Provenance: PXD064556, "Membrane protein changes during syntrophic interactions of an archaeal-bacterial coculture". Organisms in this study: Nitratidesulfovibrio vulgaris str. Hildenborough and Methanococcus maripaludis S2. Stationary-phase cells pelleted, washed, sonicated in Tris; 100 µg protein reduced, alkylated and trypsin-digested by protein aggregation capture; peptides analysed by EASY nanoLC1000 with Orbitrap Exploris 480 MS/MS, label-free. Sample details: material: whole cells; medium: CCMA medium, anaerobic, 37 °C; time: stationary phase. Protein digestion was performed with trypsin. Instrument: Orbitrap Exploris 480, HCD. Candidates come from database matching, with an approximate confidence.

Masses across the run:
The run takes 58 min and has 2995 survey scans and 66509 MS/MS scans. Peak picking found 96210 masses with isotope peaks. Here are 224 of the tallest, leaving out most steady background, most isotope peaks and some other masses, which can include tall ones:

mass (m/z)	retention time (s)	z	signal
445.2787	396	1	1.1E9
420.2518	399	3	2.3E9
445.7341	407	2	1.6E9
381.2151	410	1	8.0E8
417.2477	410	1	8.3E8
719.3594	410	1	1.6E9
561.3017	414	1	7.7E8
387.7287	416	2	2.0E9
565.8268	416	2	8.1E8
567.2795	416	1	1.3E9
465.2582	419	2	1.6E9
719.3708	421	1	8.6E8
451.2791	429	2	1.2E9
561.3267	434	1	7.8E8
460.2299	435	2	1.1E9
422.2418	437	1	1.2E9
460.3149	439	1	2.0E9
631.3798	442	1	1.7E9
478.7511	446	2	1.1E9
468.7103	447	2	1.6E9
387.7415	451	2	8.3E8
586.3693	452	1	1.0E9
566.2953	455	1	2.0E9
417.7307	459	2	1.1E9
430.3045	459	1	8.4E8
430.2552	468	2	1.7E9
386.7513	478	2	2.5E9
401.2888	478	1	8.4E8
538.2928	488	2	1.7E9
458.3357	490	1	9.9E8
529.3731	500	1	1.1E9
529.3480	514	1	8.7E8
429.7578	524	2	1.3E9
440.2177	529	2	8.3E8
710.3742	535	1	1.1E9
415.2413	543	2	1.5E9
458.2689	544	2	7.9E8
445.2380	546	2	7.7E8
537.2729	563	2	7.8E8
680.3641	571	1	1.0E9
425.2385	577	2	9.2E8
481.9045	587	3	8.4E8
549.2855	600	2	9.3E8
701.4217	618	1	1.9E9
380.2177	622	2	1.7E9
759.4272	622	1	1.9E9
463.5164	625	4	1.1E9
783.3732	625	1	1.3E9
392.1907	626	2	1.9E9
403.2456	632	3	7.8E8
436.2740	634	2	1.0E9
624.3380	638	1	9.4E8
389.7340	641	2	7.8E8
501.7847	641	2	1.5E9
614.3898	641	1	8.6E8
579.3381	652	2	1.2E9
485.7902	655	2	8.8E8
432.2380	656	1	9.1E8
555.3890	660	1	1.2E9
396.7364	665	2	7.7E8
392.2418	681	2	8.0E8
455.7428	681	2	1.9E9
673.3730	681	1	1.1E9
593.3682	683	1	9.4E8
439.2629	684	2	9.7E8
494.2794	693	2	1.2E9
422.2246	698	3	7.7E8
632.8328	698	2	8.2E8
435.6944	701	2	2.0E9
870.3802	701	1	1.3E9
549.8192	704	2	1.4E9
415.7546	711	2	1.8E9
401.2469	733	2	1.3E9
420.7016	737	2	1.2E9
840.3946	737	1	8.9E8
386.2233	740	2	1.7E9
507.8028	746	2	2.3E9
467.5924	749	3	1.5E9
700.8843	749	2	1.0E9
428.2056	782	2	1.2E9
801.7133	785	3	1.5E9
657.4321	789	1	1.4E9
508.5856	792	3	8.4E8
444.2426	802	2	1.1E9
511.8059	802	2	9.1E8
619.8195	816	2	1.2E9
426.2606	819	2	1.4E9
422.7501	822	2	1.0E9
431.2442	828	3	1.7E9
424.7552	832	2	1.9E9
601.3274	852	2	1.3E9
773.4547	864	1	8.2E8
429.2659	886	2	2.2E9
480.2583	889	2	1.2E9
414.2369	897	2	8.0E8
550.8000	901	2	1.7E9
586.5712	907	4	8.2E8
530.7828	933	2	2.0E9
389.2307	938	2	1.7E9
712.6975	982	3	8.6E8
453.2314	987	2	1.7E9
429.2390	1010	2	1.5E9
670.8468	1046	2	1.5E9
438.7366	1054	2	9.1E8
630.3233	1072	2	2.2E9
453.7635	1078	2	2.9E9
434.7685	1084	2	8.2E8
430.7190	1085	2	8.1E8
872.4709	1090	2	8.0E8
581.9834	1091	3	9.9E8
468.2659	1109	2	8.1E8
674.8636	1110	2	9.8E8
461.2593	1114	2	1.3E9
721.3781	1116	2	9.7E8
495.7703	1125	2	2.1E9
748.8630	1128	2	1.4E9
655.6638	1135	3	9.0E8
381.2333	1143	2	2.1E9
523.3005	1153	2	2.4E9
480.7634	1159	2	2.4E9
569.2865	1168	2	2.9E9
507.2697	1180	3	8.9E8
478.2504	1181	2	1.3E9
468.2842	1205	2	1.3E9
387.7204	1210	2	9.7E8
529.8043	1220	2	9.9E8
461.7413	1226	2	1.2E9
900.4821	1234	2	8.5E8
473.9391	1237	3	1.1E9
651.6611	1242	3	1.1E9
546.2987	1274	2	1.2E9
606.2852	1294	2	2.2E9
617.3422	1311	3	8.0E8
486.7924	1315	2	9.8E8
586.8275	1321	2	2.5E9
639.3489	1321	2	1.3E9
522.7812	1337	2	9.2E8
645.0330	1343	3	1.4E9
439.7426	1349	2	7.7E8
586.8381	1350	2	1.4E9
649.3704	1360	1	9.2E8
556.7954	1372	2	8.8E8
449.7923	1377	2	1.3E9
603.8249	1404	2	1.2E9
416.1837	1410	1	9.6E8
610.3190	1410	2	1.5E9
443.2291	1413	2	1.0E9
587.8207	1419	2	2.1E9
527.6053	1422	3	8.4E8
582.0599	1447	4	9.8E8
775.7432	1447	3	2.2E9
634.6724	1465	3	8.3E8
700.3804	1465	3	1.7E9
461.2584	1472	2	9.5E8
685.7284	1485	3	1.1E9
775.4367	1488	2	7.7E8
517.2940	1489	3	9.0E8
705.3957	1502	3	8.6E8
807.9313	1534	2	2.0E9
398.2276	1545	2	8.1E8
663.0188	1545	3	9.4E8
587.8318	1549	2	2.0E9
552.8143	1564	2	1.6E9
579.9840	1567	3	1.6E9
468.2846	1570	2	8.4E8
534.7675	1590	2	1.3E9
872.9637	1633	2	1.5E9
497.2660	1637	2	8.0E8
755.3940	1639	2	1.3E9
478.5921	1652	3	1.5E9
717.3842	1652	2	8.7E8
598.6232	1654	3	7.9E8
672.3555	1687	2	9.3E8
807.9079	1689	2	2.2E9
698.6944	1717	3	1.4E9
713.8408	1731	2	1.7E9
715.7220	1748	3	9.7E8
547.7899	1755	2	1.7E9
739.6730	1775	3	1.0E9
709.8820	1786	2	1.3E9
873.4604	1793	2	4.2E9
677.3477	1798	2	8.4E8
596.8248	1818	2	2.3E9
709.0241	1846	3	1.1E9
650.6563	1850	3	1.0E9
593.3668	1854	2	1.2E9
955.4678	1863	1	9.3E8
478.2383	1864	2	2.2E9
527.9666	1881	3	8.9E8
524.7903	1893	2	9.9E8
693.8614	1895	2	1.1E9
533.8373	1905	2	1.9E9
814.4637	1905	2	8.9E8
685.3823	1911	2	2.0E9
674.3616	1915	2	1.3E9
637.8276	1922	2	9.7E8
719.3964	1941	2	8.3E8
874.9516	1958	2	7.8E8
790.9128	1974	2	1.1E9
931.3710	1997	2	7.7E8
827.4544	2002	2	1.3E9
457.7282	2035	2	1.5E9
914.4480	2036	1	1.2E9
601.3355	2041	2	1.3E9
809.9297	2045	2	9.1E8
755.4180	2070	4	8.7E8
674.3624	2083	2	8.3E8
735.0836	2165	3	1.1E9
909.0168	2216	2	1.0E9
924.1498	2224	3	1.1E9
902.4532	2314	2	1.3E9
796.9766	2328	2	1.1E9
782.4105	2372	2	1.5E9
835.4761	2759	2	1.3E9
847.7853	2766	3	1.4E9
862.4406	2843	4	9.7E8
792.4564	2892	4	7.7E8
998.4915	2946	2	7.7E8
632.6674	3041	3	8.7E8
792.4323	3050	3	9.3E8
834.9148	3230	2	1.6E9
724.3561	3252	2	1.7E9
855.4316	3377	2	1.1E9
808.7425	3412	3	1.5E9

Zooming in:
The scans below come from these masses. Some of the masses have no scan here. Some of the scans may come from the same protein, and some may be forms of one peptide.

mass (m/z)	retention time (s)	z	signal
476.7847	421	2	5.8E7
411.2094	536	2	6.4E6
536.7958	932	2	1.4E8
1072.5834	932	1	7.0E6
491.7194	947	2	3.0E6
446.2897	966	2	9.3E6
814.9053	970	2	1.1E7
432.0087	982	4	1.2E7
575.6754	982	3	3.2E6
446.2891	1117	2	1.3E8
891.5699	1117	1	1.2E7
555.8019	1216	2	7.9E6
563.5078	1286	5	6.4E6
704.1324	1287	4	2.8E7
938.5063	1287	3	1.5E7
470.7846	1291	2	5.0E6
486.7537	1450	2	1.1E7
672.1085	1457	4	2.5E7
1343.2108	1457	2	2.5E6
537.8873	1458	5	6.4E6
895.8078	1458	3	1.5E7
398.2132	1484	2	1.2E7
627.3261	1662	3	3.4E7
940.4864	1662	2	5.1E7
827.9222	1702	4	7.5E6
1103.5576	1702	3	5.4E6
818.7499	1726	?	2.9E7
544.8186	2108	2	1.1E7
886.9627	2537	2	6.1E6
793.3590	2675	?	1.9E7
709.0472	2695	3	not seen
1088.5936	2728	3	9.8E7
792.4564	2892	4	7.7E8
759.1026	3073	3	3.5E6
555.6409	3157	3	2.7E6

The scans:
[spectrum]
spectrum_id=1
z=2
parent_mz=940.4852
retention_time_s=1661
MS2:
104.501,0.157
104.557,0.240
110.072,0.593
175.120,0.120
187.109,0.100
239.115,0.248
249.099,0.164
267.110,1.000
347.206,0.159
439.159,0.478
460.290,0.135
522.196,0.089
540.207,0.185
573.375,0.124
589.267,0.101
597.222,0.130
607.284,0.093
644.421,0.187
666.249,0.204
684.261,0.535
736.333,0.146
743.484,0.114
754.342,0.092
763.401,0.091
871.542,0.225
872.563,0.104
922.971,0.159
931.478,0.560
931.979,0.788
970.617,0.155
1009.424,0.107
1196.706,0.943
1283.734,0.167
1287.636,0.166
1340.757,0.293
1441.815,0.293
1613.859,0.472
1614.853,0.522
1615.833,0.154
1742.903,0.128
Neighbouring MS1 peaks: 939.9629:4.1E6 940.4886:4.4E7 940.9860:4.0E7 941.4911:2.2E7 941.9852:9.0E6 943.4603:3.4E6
Match: HEGDTGSPEVQVALLTAR - confident
Fragment assignments:
  110.07 imm. H
  175.12 y1+
  239.12 a2+
  249.10 b2-H2O+
  267.11 b2+
  347.21 y3+
  439.16 b4+
  460.29 y4+
  522.20 b5-H2O+
  540.21 b5+
  573.38 y5+
  666.25 b7-H2O+
  684.26 b7+
  743.48 y7+
  871.54 y8+
  931.48 prec-H2O++
  931.98 prec-NH3++
  970.62 y9+
  1009.42 b10+
  1196.71 y11+
  1283.73 y12+
  1340.76 y13+
  1441.82 y14+
  1613.86 y16+
  1614.85 y16+ 13C
  1742.90 y17+

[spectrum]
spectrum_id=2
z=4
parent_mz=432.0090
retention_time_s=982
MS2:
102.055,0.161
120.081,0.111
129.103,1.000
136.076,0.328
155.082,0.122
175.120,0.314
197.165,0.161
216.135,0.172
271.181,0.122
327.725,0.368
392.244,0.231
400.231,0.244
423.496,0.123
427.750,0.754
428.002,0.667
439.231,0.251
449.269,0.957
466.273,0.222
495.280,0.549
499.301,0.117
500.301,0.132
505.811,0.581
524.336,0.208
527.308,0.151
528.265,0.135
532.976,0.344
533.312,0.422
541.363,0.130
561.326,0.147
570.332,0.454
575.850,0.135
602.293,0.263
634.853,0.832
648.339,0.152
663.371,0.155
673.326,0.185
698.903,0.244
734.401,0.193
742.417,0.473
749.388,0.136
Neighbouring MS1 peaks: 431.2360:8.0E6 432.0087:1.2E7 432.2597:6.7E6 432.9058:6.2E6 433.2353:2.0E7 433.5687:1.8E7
Match: KISKEEINELPLRR - confident
Fragment assignments:
  102.06 imm. E
  175.12 y1+
  216.14 internal-SK
  271.18 y4++
  327.73 y5++
  392.24 y6++
  427.75 prec-NH3++++
  428.00 prec-NH3++++ 13C
  449.27 y7++
  466.27 y11+++
  495.28 y12+++
  505.81 y8++
  524.34 y4-NH3+
  532.98 y13+++
  533.31 y13+++ 13C
  541.36 y4+
  561.33 y9-H2O++
  570.33 y9++
  634.85 y10++
  698.90 y11++
  742.42 y12++

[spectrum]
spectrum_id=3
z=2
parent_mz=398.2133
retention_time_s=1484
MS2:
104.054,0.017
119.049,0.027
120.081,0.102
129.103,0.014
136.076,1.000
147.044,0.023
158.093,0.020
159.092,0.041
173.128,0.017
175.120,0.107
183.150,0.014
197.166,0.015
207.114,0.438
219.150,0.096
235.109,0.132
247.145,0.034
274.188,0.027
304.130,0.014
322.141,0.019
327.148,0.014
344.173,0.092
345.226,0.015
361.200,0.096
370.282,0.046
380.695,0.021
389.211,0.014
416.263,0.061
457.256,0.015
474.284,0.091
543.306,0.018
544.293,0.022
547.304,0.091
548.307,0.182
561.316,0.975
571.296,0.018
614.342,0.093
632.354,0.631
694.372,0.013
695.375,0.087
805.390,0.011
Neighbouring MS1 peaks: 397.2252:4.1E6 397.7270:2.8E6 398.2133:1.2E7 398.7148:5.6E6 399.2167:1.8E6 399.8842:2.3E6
Match: none found

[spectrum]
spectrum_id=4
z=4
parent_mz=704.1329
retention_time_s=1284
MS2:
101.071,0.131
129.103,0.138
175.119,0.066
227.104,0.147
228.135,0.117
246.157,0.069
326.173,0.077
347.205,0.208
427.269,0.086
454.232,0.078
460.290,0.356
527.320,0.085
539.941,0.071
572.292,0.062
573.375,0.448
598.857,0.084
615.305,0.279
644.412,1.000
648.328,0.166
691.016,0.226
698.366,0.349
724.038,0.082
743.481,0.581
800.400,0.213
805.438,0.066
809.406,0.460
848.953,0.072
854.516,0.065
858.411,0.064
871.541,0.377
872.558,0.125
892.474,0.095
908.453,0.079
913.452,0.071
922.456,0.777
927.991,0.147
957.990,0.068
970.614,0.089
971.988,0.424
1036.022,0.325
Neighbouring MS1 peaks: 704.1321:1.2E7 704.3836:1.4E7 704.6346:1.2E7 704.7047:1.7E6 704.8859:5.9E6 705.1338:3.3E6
Compared with scan 1, this peptide measures about 933.55 Da heavier. Recurring here: that scan's y1+, y3+, y4+, y5+, y7+, y8+ and y9+.
Match: KAVIDAHAKHEGDTGSPEVQVALLTAR - probable
Fragment assignments:
  101.07 imm. Q
  175.12 y1+
  227.10 internal-PE
  228.14 internal-VQ
  246.16 y2+
  326.17 internal-PEV
  347.21 y3+
  427.27 y8-H2O++
  454.23 internal-PEVQ
  460.29 y4+
  527.32 b5+
  539.94 b16+++
  572.29 b17+++
  573.38 y5+
  598.86 y11++
  615.31 b18+++
  644.41 y6+
  648.33 b19+++
  691.02 b20+++
  724.04 b21+++
  743.48 y7+
  800.40 b16-H2O++
  809.41 b16++
  854.52 y8-NH3+
  871.54 y8+
  913.45 b18-H2O++
  922.46 b18++
  970.61 y9+
  971.99 b19++
  1036.02 b20++

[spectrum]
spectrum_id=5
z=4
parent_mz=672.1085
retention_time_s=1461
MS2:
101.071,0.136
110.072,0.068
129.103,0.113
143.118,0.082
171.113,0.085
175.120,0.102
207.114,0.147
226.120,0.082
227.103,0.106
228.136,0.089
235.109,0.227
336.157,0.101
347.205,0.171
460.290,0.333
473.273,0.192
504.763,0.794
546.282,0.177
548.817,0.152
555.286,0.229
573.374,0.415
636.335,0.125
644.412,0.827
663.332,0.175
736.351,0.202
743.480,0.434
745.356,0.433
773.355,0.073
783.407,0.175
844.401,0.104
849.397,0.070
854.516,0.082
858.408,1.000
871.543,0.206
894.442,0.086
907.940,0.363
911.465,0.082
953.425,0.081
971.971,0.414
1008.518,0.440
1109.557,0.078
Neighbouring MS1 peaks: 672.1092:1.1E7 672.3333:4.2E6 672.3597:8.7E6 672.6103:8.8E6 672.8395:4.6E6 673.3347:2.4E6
Compared with scan 4, this peptide measures about 128.10 Da lighter. The peaks in common include scan 4's y1+, y3+, y4+, y5+, y6+, y7+ and y8+. Moved by the same mass, divided by the ion's charge: that scan's b16++ to 745.36 (b15++ here), b18++ to 858.41 (b17++ here), b19++ to 907.94 (b18++ here), b20++ to 971.97 (b19++ here).
Match: AVIDAHAKHEGDTGSPEVQVALLTAR - probable
Fragment assignments:
  101.07 imm. Q
  110.07 imm. H
  143.12 a2+
  171.11 b2+
  175.12 y1+
  227.10 internal-PE
  228.14 internal-VQ
  347.21 y3+
  460.29 y4+
  573.37 y5+
  644.41 y6+
  736.35 b15-H2O++
  743.48 y7+
  745.36 b15++
  849.40 b17-H2O++
  854.52 y8-NH3+
  858.41 b17++
  871.54 y8+
  907.94 b18++
  971.97 b19++
Probable co-eluting peptide: AYTPQFYPGATK, charge 2, m/z 672.34; its peaks: b2+ 235.11, b3+ 336.16, y5+ 473.27, y6+ 636.34, y7+ 783.41, y8+ 911.47, y9+ 1008.52

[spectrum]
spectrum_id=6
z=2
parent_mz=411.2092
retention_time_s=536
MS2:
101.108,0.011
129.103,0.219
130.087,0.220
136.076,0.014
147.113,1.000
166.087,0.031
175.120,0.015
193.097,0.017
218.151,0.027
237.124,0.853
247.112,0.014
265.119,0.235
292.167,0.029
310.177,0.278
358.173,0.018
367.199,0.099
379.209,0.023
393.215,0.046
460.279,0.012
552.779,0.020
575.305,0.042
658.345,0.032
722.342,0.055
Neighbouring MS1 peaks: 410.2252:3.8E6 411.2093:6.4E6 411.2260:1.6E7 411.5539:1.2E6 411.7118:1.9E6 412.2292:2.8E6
Match: VM(ox)DIEAK - confident
Fragment assignments:
  101.11 imm. K
  129.10 y1-H2O+
  130.09 y1-NH3+
  147.11 y1+
  218.15 y2+
  247.11 b2+
  379.21 prec-CH4SO++
  460.28 y4+
  575.31 y5+
  658.35 y6-CH4SO+
  722.34 y6+

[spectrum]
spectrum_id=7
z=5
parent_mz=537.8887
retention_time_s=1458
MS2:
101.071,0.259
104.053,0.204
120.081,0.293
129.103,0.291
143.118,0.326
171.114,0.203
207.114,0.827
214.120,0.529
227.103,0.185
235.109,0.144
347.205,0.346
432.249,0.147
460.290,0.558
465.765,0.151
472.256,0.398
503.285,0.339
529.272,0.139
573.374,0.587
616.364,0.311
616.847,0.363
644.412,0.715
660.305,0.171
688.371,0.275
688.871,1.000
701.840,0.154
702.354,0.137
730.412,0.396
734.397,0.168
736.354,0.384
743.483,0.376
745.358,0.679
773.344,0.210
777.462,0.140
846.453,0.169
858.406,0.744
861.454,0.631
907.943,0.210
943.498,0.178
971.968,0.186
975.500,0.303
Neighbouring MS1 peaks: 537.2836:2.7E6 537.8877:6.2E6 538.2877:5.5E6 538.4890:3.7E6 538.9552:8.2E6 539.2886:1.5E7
The same neutral mass as scan 5, at another charge and at about the same time. The peaks in common include that scan's b17++, b18++, b19++, y3+, y4+, y5+, y6+ and y7+.
Match: AVIDAHAKHEGDTGSPEVQVALLTAR - probable
Fragment assignments:
  101.07 imm. Q
  143.12 a2+
  171.11 b2+
  227.10 internal-PE
  347.21 y3+
  460.29 y4+
  472.26 b9++
  573.37 y5+
  644.41 y6+
  701.84 b14++
  736.35 b15-H2O++
  743.48 y7+
  745.36 b15++
  858.41 b17++
  907.94 b18++
  971.97 b19++

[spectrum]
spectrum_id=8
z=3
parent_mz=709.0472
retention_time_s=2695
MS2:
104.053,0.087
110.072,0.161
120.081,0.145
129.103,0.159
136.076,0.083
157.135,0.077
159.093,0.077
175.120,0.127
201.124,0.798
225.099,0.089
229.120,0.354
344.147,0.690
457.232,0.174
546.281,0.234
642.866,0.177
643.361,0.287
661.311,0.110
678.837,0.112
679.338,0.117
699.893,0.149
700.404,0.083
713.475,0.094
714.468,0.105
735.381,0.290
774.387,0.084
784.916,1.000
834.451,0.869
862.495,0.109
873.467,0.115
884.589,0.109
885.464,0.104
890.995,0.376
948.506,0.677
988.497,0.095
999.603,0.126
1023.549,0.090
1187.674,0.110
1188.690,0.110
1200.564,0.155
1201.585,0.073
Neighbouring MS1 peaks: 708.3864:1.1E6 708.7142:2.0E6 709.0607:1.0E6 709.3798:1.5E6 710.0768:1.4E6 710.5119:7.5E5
Match: DLDLVVLRPDDVLDQWGR at M+1 - confident
Fragment assignments:
  159.09 imm. W
  175.12 y1+
  201.12 a2+
  229.12 b2+
  344.15 b3+
  457.23 b4+
  546.28 y4+
  661.31 y5+
  678.84 y11++
  679.34 y11++ 13C
  735.38 y12++
  774.39 y6+
  784.92 y13++
  834.45 y14++
  873.47 y7+
  891.00 y15++
  948.51 y16++
  988.50 y8+
  1200.56 y10+

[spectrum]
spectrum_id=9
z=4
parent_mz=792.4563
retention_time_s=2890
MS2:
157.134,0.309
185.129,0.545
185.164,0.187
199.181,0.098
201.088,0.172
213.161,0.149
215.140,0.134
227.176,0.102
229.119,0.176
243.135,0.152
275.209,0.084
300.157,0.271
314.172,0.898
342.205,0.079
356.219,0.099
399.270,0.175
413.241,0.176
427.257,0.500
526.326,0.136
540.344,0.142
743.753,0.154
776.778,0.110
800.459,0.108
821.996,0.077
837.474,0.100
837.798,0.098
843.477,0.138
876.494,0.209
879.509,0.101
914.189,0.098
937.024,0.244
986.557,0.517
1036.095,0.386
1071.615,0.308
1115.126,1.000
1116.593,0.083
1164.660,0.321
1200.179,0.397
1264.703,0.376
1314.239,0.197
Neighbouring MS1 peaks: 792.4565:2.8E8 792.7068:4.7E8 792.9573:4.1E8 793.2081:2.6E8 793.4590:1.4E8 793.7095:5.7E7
Match: unassigned

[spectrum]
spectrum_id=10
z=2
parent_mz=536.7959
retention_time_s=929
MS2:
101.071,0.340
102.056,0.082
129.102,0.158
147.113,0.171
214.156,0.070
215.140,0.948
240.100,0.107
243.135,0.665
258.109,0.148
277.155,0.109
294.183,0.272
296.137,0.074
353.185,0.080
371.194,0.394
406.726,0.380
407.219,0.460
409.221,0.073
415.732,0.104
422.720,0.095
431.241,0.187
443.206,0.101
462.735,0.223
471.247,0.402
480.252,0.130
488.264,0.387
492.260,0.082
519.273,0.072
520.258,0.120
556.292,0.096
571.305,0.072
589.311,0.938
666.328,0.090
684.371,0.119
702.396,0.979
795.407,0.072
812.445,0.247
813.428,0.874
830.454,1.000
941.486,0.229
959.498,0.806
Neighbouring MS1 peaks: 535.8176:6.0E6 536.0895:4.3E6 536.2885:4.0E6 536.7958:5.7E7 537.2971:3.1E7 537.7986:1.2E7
Match: IEQLTGHFK - confident
Fragment assignments:
  101.07 imm. Q
  102.06 imm. E
  129.10 y1-H2O+
  147.11 y1+
  215.14 a2+
  240.10 internal-EQ-H2O
  243.14 b2+
  258.11 internal-EQ
  277.16 y2-NH3+
  294.18 y2+
  296.14 internal-TGH
  353.19 b3-H2O+
  371.19 b3+
  406.73 y7-H2O++
  407.22 y7-NH3++
  409.22 internal-LTGH
  415.73 y7++
  431.24 y3+
  443.21 internal-TGHF
  471.25 y8-H2O++
  480.25 y8++
  488.26 y4+
  571.31 y5-H2O+
  589.31 y5+
  702.40 y6+
  812.45 y7-H2O+
  813.43 y7-NH3+
  830.45 y7+
  941.49 y8-H2O+
  959.50 y8+

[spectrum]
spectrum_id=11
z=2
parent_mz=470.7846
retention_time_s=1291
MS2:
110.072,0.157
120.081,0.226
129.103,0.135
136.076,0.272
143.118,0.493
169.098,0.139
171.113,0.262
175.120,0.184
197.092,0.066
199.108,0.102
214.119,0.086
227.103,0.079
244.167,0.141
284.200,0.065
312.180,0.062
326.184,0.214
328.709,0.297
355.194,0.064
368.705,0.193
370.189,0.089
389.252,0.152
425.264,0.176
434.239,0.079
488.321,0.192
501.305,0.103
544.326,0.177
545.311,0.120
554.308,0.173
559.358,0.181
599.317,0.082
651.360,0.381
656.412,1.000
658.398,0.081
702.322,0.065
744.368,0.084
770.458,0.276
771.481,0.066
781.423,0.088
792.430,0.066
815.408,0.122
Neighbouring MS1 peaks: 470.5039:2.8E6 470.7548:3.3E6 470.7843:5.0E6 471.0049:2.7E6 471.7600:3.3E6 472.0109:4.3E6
Match: GLNPAVLTR - confident
Fragment assignments:
  143.12 a2+
  169.10 internal-PA
  171.11 b2+
  175.12 y1+
  284.20 internal-AVL
  328.71 y6++
  389.25 y3+
  488.32 y4+
  559.36 y5+
  656.41 y6+
  770.46 y7+

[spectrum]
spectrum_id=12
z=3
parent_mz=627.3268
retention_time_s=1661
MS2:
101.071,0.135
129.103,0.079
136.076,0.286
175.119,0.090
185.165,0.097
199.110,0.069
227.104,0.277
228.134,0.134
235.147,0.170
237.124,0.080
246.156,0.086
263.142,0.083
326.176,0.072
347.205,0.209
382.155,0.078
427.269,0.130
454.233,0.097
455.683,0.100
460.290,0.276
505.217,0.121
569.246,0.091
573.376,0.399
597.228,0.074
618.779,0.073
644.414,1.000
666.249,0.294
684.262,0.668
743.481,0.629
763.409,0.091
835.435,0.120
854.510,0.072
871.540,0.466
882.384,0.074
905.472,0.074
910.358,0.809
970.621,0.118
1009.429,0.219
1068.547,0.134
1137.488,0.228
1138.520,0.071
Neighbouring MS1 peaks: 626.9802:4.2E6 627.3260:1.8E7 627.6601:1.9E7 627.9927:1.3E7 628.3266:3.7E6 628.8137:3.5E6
Same neutral mass as scan 1, in a different charge state and at about the same time. Recurring here: scan 1's b7+, b10+, y1+, y3+, y4+, y5+, y7+ and y8+.
Match: HEGDTGSPEVQVALLTAR - confident
Fragment assignments:
  101.07 imm. Q
  175.12 y1+
  199.11 internal-PE-CO
  227.10 internal-PE
  228.13 internal-VQ
  246.16 y2+
  347.21 y3+
  382.16 b8-H2O++
  427.27 y8-H2O++
  454.23 internal-PEVQ
  455.68 b9++
  460.29 y4+
  505.22 b10++
  569.25 b11++
  573.38 y5+
  597.23 b6+
  618.78 b12++
  644.41 y6+
  666.25 b7-H2O+
  684.26 b7+
  743.48 y7+
  854.51 y8-NH3+
  871.54 y8+
  910.36 b9+
  1009.43 b10+
  1137.49 b11+

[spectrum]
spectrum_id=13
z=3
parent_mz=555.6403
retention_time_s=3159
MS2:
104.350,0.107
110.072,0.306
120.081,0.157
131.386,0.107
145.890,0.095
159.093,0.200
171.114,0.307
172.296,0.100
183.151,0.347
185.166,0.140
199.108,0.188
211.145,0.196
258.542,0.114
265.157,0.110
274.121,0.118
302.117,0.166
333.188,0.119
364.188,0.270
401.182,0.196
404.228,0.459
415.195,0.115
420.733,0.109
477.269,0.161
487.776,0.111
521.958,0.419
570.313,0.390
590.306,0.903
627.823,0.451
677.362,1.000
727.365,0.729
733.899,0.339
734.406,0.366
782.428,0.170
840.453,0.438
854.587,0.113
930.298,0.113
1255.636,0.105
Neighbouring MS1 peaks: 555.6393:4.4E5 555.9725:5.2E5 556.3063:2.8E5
Match: TPLVDWLLHWAGTR - confident
Fragment assignments:
  110.07 imm. H
  159.09 imm. W
  171.11 a2+
  183.15 internal-PL-CO
  199.11 b2+
  211.15 internal-PL
  274.12 internal-DW-CO
  302.12 internal-DW
  333.19 y3+
  364.19 y6++
  401.18 internal-VDW
  404.23 y4+
  420.73 y7++
  477.27 y8++
  521.96 y13+++
  570.31 y9++
  590.31 y5+
  627.82 y10++
  677.36 y11++
  727.37 y6+
  733.90 y12++
  734.41 y12++ 13C
  782.43 y13++
  840.45 y7+

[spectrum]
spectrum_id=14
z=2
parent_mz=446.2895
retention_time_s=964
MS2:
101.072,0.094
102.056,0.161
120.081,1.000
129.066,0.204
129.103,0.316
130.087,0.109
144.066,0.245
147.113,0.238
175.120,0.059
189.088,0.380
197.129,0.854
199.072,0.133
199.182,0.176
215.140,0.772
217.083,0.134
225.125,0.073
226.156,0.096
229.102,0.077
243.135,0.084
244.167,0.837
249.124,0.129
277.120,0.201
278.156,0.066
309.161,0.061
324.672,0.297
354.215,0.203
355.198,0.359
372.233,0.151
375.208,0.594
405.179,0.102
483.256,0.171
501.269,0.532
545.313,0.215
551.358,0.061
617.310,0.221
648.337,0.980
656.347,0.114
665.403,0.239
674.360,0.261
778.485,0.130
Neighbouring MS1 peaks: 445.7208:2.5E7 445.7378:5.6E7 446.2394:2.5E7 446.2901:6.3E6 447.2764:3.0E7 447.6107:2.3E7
Match: LLNYLKK - probable
Fragment assignments:
  129.10 y1-H2O+
  130.09 y1-NH3+
  147.11 y1+
  199.18 a2+
  551.36 y4+
  665.40 y5+
  778.49 y6+

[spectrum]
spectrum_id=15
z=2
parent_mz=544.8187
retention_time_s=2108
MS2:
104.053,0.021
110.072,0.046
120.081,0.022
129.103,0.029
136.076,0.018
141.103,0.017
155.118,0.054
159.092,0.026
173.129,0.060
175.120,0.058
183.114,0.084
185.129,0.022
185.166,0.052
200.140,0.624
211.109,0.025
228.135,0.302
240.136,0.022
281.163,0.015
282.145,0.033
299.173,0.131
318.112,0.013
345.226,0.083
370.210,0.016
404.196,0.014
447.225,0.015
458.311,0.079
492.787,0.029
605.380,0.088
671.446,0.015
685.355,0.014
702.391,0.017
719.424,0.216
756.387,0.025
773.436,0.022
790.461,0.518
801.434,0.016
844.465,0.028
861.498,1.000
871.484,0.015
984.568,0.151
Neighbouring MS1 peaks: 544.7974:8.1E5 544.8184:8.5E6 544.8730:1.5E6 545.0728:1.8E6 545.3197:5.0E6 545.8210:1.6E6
Match: NLAANFLGIR - confident
Fragment assignments:
  120.08 imm. F
  175.12 y1+
  185.13 internal-LA
  200.14 a2+
  211.11 b2-NH3+
  228.14 b2+
  281.16 b3-H2O+
  282.15 b3-NH3+
  299.17 b3+
  345.23 y3+
  370.21 b4+
  404.20 internal-AANF
  458.31 y4+
  605.38 y5+
  702.39 y6-NH3+
  719.42 y6+
  773.44 y7-NH3+
  790.46 y7+
  801.43 b8+
  844.47 y8-NH3+
  861.50 y8+

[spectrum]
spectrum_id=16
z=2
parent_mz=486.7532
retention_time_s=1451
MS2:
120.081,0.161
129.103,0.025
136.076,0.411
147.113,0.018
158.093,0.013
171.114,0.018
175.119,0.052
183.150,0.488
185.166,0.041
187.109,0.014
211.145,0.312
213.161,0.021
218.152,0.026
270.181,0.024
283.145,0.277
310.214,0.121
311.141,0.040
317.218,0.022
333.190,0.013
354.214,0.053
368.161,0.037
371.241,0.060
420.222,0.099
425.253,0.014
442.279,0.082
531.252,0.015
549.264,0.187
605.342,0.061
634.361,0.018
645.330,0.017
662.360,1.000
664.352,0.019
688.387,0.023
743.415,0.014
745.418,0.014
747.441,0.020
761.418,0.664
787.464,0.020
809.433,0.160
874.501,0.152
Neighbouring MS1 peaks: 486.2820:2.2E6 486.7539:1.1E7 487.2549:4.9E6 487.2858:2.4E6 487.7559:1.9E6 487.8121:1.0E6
Match: YFGYAPVR - confident
Fragment assignments:
  120.08 imm. F
  136.08 imm. Y
  158.09 y1-NH3+
  175.12 y1+
  283.15 a2+
  311.14 b2+
  354.21 y3-NH3+
  368.16 b3+
  371.24 y3+
  425.25 y4-NH3+
  442.28 y4+
  605.34 y5+
  662.36 y6+
  809.43 y7+

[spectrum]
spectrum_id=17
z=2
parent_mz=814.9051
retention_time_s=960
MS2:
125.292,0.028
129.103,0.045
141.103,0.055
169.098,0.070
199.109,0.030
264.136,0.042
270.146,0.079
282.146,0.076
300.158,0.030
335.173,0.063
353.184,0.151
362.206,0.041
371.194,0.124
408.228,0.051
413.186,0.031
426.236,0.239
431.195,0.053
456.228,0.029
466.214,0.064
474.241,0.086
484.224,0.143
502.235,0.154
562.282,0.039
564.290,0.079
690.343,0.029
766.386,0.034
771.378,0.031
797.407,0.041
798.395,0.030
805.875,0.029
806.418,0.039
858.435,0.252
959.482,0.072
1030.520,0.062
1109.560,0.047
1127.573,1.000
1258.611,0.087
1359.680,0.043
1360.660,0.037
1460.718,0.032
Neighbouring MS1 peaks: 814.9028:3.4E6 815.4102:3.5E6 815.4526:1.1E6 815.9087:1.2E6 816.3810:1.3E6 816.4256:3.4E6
Match: APTTMPATPAQAESAGK - confident
Fragment assignments:
  129.10 y1-H2O+
  141.10 a2+
  169.10 b2+
  199.11 internal-PT
  270.15 b3+
  282.15 internal-PTT-H2O
  300.16 internal-PTT
  353.18 b4-H2O+
  362.21 y4+
  371.19 b4+
  431.20 internal-PTTM
  474.24 a5+
  484.22 b5-H2O+
  502.24 b5+
  562.28 y6+
  564.29 y12++
  690.34 y7+
  771.38 b8+
  858.44 y9+
  959.48 y10+
  1030.52 y11+
  1109.56 y12-H2O+
  1127.57 y12+
  1258.61 y13+
  1460.72 y15+

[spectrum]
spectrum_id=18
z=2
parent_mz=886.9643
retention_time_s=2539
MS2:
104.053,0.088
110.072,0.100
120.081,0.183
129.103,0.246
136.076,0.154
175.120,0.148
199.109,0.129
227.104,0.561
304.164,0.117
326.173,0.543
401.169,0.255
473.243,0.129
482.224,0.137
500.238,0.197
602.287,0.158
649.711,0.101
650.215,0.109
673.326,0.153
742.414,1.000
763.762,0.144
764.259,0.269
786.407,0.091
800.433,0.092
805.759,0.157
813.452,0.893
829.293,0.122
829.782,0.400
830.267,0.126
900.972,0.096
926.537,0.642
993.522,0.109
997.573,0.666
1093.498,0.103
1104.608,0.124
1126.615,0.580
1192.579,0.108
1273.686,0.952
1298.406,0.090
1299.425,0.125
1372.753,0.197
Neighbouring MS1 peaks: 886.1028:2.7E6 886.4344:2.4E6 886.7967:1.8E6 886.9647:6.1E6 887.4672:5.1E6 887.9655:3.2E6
Match: SSPEVFEALAPVLEER - confident
Fragment assignments:
  120.08 imm. F
  175.12 y1+
  199.11 internal-PE-CO
  227.10 internal-PE
  304.16 y2+
  326.17 internal-PEV
  401.17 b4+
  473.24 internal-PEVF
  482.22 b5-H2O+
  500.24 b5+
  602.29 internal-PEVFE
  673.33 internal-PEVFEA
  742.41 y6+
  813.45 y7+
  926.54 y8+
  997.57 y9+
  1126.62 y10+
  1273.69 y11+
  1372.75 y12+

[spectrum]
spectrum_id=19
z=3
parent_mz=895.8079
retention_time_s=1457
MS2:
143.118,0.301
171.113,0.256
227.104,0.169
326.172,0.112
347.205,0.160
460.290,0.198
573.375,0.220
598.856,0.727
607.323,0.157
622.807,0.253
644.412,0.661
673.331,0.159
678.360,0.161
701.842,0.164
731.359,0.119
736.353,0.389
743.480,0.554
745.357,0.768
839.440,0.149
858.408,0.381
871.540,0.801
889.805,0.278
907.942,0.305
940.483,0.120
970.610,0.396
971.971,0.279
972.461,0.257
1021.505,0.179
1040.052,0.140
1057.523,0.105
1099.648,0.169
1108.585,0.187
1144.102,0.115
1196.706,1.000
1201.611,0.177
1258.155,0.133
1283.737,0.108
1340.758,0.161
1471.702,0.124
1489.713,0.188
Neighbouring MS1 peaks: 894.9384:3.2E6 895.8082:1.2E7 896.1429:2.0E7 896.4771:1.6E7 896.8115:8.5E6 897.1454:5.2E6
Same neutral mass as scan 5, in a different charge state and at about the same time. The peaks in common include that scan's b18++, b19++, y3+, y4+, y5+, y6+, y7+ and y8+.
Match: AVIDAHAKHEGDTGSPEVQVALLTAR - confident
Fragment assignments:
  143.12 a2+
  171.11 b2+
  227.10 internal-PE
  326.17 internal-PEV
  347.21 y3+
  460.29 y4+
  573.38 y5+
  598.86 y11++
  607.32 b6+
  622.81 b12++
  644.41 y6+
  673.33 b13++
  678.36 b7+
  701.84 b14++
  736.35 b15-H2O++
  743.48 y7+
  745.36 b15++
  858.41 b17++
  871.54 y8+
  889.81 prec-H2O+++
  907.94 b18++
  940.48 y18++
  970.61 y9+
  971.97 b19++
  1021.51 b20++
  1040.05 y20++
  1099.65 y10+
  1108.59 y21++
  1144.10 y22++
  1196.71 y11+
  1201.61 y23++
  1258.16 y24++
  1283.74 y12+
  1340.76 y13+
  1471.70 b15-H2O+
  1489.71 b15+

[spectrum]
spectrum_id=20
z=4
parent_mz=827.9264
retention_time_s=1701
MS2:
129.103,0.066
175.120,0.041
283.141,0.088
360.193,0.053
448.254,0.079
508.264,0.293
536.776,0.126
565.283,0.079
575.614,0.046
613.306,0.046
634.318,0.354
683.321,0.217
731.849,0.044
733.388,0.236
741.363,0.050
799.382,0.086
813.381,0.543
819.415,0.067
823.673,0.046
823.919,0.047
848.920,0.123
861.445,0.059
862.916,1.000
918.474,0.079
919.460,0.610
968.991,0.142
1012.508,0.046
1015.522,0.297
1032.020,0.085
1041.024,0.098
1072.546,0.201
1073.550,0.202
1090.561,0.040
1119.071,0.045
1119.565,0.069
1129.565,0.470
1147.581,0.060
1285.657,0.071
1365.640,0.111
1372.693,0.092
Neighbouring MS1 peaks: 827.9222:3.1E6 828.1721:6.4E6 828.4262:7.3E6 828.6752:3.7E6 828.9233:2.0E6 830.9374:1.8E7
Match: VGGNEQRPHFDGAPYVLVSGVGGPGQVGETATR - probable
Fragment assignments:
  129.10 a2+
  175.12 y1+
  283.14 internal-PGQ
  360.19 internal-PYV
  448.25 y4+
  508.26 y10++
  536.78 y11++
  565.28 y12++
  575.61 b16+++
  613.31 b17+++
  634.32 y6+
  683.32 b13++
  731.85 b14++
  733.39 y7+
  741.36 b7+
  813.38 b15++
  823.67 prec-NH3++++
  823.92 prec-NH3++++ 13C
  861.45 y8+
  862.92 b16++
  918.47 y9+
  919.46 b17++
  968.99 b18++
  1012.51 b19++
  1015.52 y10+
  1032.02 b20-H2O++
  1041.02 b20++
  1072.55 y11+
  1073.55 y11+ 13C
  1090.56 b21++
  1119.07 b22++
  1119.57 b22++ 13C
  1129.57 y12+
  1147.58 b23++
  1285.66 y14+
  1365.64 b13+
  1372.69 y15+

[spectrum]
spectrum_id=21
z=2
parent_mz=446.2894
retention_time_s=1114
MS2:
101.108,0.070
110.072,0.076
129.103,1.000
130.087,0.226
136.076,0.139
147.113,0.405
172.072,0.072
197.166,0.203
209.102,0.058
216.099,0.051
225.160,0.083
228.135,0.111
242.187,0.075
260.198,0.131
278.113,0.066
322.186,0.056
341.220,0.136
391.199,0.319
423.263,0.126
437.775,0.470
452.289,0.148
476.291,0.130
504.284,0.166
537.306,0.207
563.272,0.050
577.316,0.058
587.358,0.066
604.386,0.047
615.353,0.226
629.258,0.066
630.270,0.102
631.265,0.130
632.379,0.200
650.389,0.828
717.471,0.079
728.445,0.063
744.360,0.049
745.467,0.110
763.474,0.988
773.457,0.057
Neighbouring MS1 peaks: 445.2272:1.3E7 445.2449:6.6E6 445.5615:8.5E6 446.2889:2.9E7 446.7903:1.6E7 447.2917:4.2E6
Match: KLLNYLK - confident
Fragment assignments:
  101.11 a1+
  129.10 y1-H2O+
  130.09 y1-NH3+
  136.08 imm. Y
  147.11 y1+
  225.16 b2-NH3+
  228.14 internal-LN
  242.19 b2+
  260.20 y2+
  278.11 internal-NY
  341.22 internal-LLN
  391.20 internal-LNY
  423.26 y3+
  437.78 prec-NH3++
  452.29 b4-NH3+
  504.28 internal-LLNY
  537.31 y4+
  604.39 a5+
  615.35 b5-NH3+
  632.38 b5+
  650.39 y5+
  717.47 a6+
  745.47 b6+
  763.47 y6+

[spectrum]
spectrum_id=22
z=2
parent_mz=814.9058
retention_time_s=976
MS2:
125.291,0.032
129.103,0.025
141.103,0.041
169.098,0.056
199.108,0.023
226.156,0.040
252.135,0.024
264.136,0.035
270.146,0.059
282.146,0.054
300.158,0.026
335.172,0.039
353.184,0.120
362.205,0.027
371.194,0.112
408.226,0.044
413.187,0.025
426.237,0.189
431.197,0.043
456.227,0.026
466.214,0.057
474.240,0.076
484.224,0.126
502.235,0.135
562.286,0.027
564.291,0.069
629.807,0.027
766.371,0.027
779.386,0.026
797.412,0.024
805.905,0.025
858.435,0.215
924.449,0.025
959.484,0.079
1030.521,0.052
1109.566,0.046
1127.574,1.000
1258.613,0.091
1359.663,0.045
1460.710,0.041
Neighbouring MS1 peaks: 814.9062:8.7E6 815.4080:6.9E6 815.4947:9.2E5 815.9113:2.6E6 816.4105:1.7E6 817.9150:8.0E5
The same precursor as scan 17 and at about the same time. Recurring here: that scan's y6+, y9+, y10+, y11+, y12+, y12++, y13+ and y15+.
Match: APTTMPATPAQAESAGK - confident
Fragment assignments:
  129.10 y1-H2O+
  141.10 a2+
  169.10 b2+
  199.11 internal-PT
  252.14 b3-H2O+
  270.15 b3+
  282.15 internal-PTT-H2O
  300.16 internal-PTT
  353.18 b4-H2O+
  362.21 y4+
  371.19 b4+
  431.20 internal-PTTM
  474.24 a5+
  484.22 b5-H2O+
  502.24 b5+
  562.29 y6+
  564.29 y12++
  629.81 y13++
  779.39 y16++
  805.91 prec-H2O++
  858.44 y9+
  959.48 y10+
  1030.52 y11+
  1109.57 y12-H2O+
  1127.57 y12+
  1258.61 y13+
  1359.66 y14+
  1460.71 y15+

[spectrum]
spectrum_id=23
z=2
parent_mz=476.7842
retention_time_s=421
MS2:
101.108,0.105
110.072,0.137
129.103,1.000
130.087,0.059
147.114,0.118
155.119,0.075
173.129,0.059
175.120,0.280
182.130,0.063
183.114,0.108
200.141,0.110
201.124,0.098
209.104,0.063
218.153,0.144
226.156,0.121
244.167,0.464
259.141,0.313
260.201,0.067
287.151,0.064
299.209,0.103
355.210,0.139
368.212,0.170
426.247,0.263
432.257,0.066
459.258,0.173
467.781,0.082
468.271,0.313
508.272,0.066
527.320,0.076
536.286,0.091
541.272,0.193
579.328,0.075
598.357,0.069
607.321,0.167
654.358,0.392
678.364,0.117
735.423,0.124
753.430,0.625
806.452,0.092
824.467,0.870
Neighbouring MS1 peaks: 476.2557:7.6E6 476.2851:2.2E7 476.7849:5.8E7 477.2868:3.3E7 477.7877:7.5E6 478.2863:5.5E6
Match: KAVIDAHAK - confident
Fragment assignments:
  101.11 a1+
  110.07 imm. H
  129.10 y1-H2O+
  130.09 y1-NH3+
  147.11 y1+
  182.13 b2-H2O+
  183.11 b2-NH3+
  200.14 b2+
  201.12 y2-NH3+
  209.10 internal-AH
  218.15 y2+
  299.21 b3+
  355.21 y3+
  368.21 b7++
  426.25 y4+
  467.78 prec-H2O++
  468.27 prec-NH3++
  527.32 b5+
  541.27 y5+
  598.36 b6+
  654.36 y6+
  735.42 b7+
  753.43 y7+
  806.45 b8+
  824.47 y8+

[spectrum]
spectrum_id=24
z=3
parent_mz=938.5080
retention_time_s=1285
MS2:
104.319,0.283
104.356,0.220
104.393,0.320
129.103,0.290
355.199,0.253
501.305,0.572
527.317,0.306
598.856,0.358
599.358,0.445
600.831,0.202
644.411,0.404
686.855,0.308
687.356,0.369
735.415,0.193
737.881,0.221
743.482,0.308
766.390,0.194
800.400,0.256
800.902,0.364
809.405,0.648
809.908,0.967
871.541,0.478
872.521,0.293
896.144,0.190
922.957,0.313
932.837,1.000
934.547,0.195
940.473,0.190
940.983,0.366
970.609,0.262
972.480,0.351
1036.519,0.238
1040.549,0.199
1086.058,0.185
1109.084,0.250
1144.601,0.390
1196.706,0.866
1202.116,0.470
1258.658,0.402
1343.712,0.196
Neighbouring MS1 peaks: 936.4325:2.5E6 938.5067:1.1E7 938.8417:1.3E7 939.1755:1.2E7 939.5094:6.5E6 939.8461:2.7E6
Same neutral mass as scan 4, in a different charge state and at about the same time. The peaks in common include scan 4's b5+, b16++, y6+, y7+, y8+, y9+ and y11++.
Match: KAVIDAHAKHEGDTGSPEVQVALLTAR - probable
Fragment assignments:
  527.32 b5+
  598.86 y11++
  599.36 y11++ 13C
  600.83 b11++
  644.41 y6+
  686.86 b13++
  687.36 b13++ 13C
  735.42 b7+
  743.48 y7+
  800.40 b16-H2O++
  800.90 b16-H2O++ 13C
  809.41 b16++
  809.91 b16++ 13C
  871.54 y8+
  932.84 prec-NH3+++
  934.55 b9+
  970.61 y9+
  1196.71 y11+

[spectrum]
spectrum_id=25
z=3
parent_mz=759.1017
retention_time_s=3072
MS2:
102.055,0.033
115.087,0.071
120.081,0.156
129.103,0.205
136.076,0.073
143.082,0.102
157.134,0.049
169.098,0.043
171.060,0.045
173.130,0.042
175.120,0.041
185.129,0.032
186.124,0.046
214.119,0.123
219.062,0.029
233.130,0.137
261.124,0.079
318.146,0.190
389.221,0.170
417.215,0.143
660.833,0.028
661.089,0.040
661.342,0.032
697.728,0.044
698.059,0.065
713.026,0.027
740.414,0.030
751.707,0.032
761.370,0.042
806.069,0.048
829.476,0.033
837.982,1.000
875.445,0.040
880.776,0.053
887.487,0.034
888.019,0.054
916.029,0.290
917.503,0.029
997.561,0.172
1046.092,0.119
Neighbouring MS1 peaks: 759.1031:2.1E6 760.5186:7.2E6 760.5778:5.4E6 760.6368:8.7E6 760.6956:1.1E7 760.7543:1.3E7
Match: LAPYGVPVFSFWLRPSGLLR - probable
Fragment assignments:
  120.08 imm. F
  136.08 imm. Y
  157.13 a2+
  169.10 internal-AP
  175.12 y1+
  185.13 b2+
  233.13 internal-PY-CO
  261.12 internal-PY
  318.15 internal-PYG
  417.22 internal-PYGV
  697.73 y18+++
  698.06 y18+++ 13C
  829.48 y14-NH3++
  837.98 y14++
  916.03 y16++
  997.56 y17++
  1046.09 y18++

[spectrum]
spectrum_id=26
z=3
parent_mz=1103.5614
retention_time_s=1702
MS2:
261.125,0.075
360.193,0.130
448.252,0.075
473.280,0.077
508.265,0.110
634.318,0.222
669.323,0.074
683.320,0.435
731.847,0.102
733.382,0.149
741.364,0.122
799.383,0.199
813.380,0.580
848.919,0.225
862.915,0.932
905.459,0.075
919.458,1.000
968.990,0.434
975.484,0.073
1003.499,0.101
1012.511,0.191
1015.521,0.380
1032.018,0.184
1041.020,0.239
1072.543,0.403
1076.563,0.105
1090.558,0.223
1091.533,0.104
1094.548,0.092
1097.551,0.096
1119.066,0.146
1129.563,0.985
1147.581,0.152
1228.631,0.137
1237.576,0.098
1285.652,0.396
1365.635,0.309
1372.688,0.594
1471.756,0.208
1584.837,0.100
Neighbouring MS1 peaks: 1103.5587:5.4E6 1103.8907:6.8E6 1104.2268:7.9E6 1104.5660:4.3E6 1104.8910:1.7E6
Same neutral mass as scan 20, in a different charge state and at about the same time. Shared peaks include scan 20's y6+, y7+, y10+, y10++, y11+, y12+, y14+ and y15+.
Match: VGGNEQRPHFDGAPYVLVSGVGGPGQVGETATR - confident
Fragment assignments:
  261.13 internal-PY
  360.19 internal-PYV
  448.25 y4+
  473.28 internal-PYVL
  508.27 y10++
  634.32 y6+
  683.32 b13++
  731.85 b14++
  733.38 y7+
  741.36 b7+
  813.38 b15++
  862.92 b16++
  919.46 b17++
  968.99 b18++
  975.48 b9+
  1003.50 b19-H2O++
  1012.51 b19++
  1015.52 y10+
  1032.02 b20-H2O++
  1041.02 b20++
  1072.54 y11+
  1090.56 b21++
  1097.55 prec-H2O+++
  1119.07 b22++
  1129.56 y12+
  1147.58 b23++
  1228.63 y13+
  1237.58 b11+
  1285.65 y14+
  1365.64 b13+
  1372.69 y15+
  1471.76 y16+
  1584.84 y17+

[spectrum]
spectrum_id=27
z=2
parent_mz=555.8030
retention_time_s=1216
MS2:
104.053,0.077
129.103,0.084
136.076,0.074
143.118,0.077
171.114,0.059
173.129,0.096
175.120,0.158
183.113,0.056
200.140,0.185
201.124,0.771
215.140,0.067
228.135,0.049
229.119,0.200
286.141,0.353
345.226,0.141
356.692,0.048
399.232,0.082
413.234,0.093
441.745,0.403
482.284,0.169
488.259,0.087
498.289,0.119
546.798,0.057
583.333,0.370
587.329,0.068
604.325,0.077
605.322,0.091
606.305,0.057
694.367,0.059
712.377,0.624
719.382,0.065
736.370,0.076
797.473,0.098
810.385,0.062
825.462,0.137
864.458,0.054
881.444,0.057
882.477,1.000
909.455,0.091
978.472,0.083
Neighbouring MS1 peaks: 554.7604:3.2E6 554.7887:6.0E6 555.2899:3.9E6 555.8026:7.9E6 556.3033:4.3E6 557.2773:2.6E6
Match: DLGLETHGLR - confident
Fragment assignments:
  143.12 internal-LG-CO
  171.11 internal-LG
  175.12 y1+
  201.12 a2+
  229.12 b2+
  286.14 b3+
  345.23 y3+
  356.69 y6++
  413.23 y7++
  441.75 y8++
  482.28 y4+
  498.29 y9++
  546.80 prec-H2O++
  583.33 y5+
  694.37 y6-H2O+
  712.38 y6+
  825.46 y7+
  882.48 y8+

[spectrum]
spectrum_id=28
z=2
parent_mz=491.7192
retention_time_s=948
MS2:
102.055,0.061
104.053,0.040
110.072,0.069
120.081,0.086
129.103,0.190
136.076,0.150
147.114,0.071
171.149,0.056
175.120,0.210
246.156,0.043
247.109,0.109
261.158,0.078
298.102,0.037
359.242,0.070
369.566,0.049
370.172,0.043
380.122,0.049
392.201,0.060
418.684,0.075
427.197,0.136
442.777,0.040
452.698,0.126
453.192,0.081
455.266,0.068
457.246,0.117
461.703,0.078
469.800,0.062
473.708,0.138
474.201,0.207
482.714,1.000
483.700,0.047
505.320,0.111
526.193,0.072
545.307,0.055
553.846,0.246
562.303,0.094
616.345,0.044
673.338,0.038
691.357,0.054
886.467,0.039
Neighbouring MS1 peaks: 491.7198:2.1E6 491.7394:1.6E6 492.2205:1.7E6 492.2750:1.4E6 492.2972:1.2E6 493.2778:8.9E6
Match: FMDDDALR - probable
Fragment assignments:
  104.05 imm. M
  120.08 imm. F
  175.12 y1+
  359.24 y3+
  457.25 y4-NH3+
  482.71 prec-H2O++

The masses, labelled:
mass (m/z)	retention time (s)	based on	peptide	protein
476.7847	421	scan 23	KAVIDAHAK	rpsO
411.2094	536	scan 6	VM(ox)DIEAK	rpsO
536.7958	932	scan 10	IEQLTGHFK	rpsO
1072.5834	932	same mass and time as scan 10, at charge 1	IEQLTGHFK	rpsO
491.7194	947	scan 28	FMDDDALR	TonB dependent receptor domain protein (Q729G8)
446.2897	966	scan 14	LLNYLKK	rpsO
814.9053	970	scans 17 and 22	APTTMPATPAQAESAGK	TonB dependent receptor domain protein (Q729G8)
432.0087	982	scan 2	KISKEEINELPLRR	3'-5' exonuclease domain protein (Q72D48)
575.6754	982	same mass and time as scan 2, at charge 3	KISKEEINELPLRR	3'-5' exonuclease domain protein (Q72D48)
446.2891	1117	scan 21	KLLNYLK	rpsO
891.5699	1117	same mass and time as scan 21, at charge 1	KLLNYLK	rpsO
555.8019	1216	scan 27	DLGLETHGLR	3'-5' exonuclease domain protein (Q72D48)
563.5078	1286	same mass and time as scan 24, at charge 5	KAVIDAHAKHEGDTGSPEVQVALLTAR	rpsO
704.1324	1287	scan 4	KAVIDAHAKHEGDTGSPEVQVALLTAR	rpsO
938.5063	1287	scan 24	KAVIDAHAKHEGDTGSPEVQVALLTAR	rpsO
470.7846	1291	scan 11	GLNPAVLTR	lpxK
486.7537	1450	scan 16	YFGYAPVR	lpxK
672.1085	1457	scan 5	AVIDAHAKHEGDTGSPEVQVALLTAR	rpsO
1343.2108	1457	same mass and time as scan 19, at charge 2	AVIDAHAKHEGDTGSPEVQVALLTAR	rpsO
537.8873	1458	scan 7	AVIDAHAKHEGDTGSPEVQVALLTAR	rpsO
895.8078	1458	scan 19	AVIDAHAKHEGDTGSPEVQVALLTAR	rpsO
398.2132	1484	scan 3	unknown	-
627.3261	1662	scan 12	HEGDTGSPEVQVALLTAR	rpsO
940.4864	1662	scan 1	HEGDTGSPEVQVALLTAR	rpsO
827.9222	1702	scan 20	VGGNEQRPHFDGAPYVLVSGVGGPGQVGETATR	lpxK
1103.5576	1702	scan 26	VGGNEQRPHFDGAPYVLVSGVGGPGQVGETATR	lpxK
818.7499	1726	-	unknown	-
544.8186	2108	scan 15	NLAANFLGIR	3'-5' exonuclease domain protein (Q72D48)
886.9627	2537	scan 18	SSPEVFEALAPVLEER	lpxK
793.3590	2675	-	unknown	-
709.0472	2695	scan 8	DLDLVVLRPDDVLDQWGR at M+1	lpxK
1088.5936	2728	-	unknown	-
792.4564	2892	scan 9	unknown	-
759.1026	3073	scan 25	LAPYGVPVFSFWLRPSGLLR	lpxK
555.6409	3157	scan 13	TPLVDWLLHWAGTR	lpxK

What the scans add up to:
- Scans 1, 4, 5, 6, 7, 10, 12, 14, 19, 21, 23 and 24: 8 peptides of Small ribosomal subunit protein uS15 (rpsO, Q72ER5, Nitratidesulfovibrio vulgaris). These scans cover residues 2-44 and 65-72 of its 89 residues.
- Scans 2, 15 and 27: 3 peptides of 3'-5' exonuclease domain protein (DVU_1082, Q72D48, Nitratidesulfovibrio vulgaris). These scans cover residues 12-25 and 138-157 of its 202 residues.
- Scans 8, 11, 13, 16, 18, 20, 25 and 26: 7 peptides of Tetraacyldisaccharide 4'-kinase (lpxK, Q728Y4, Nitratidesulfovibrio vulgaris). These scans cover residues 60-82, 156-173 and 197-273 of its 354 residues.
- Scans 17, 22 and 28: 2 peptides of TonB dependent receptor domain protein (DVU_2383, Q729G8, Nitratidesulfovibrio vulgaris). These scans cover residues 22-38 and 774-781 of its 875 residues.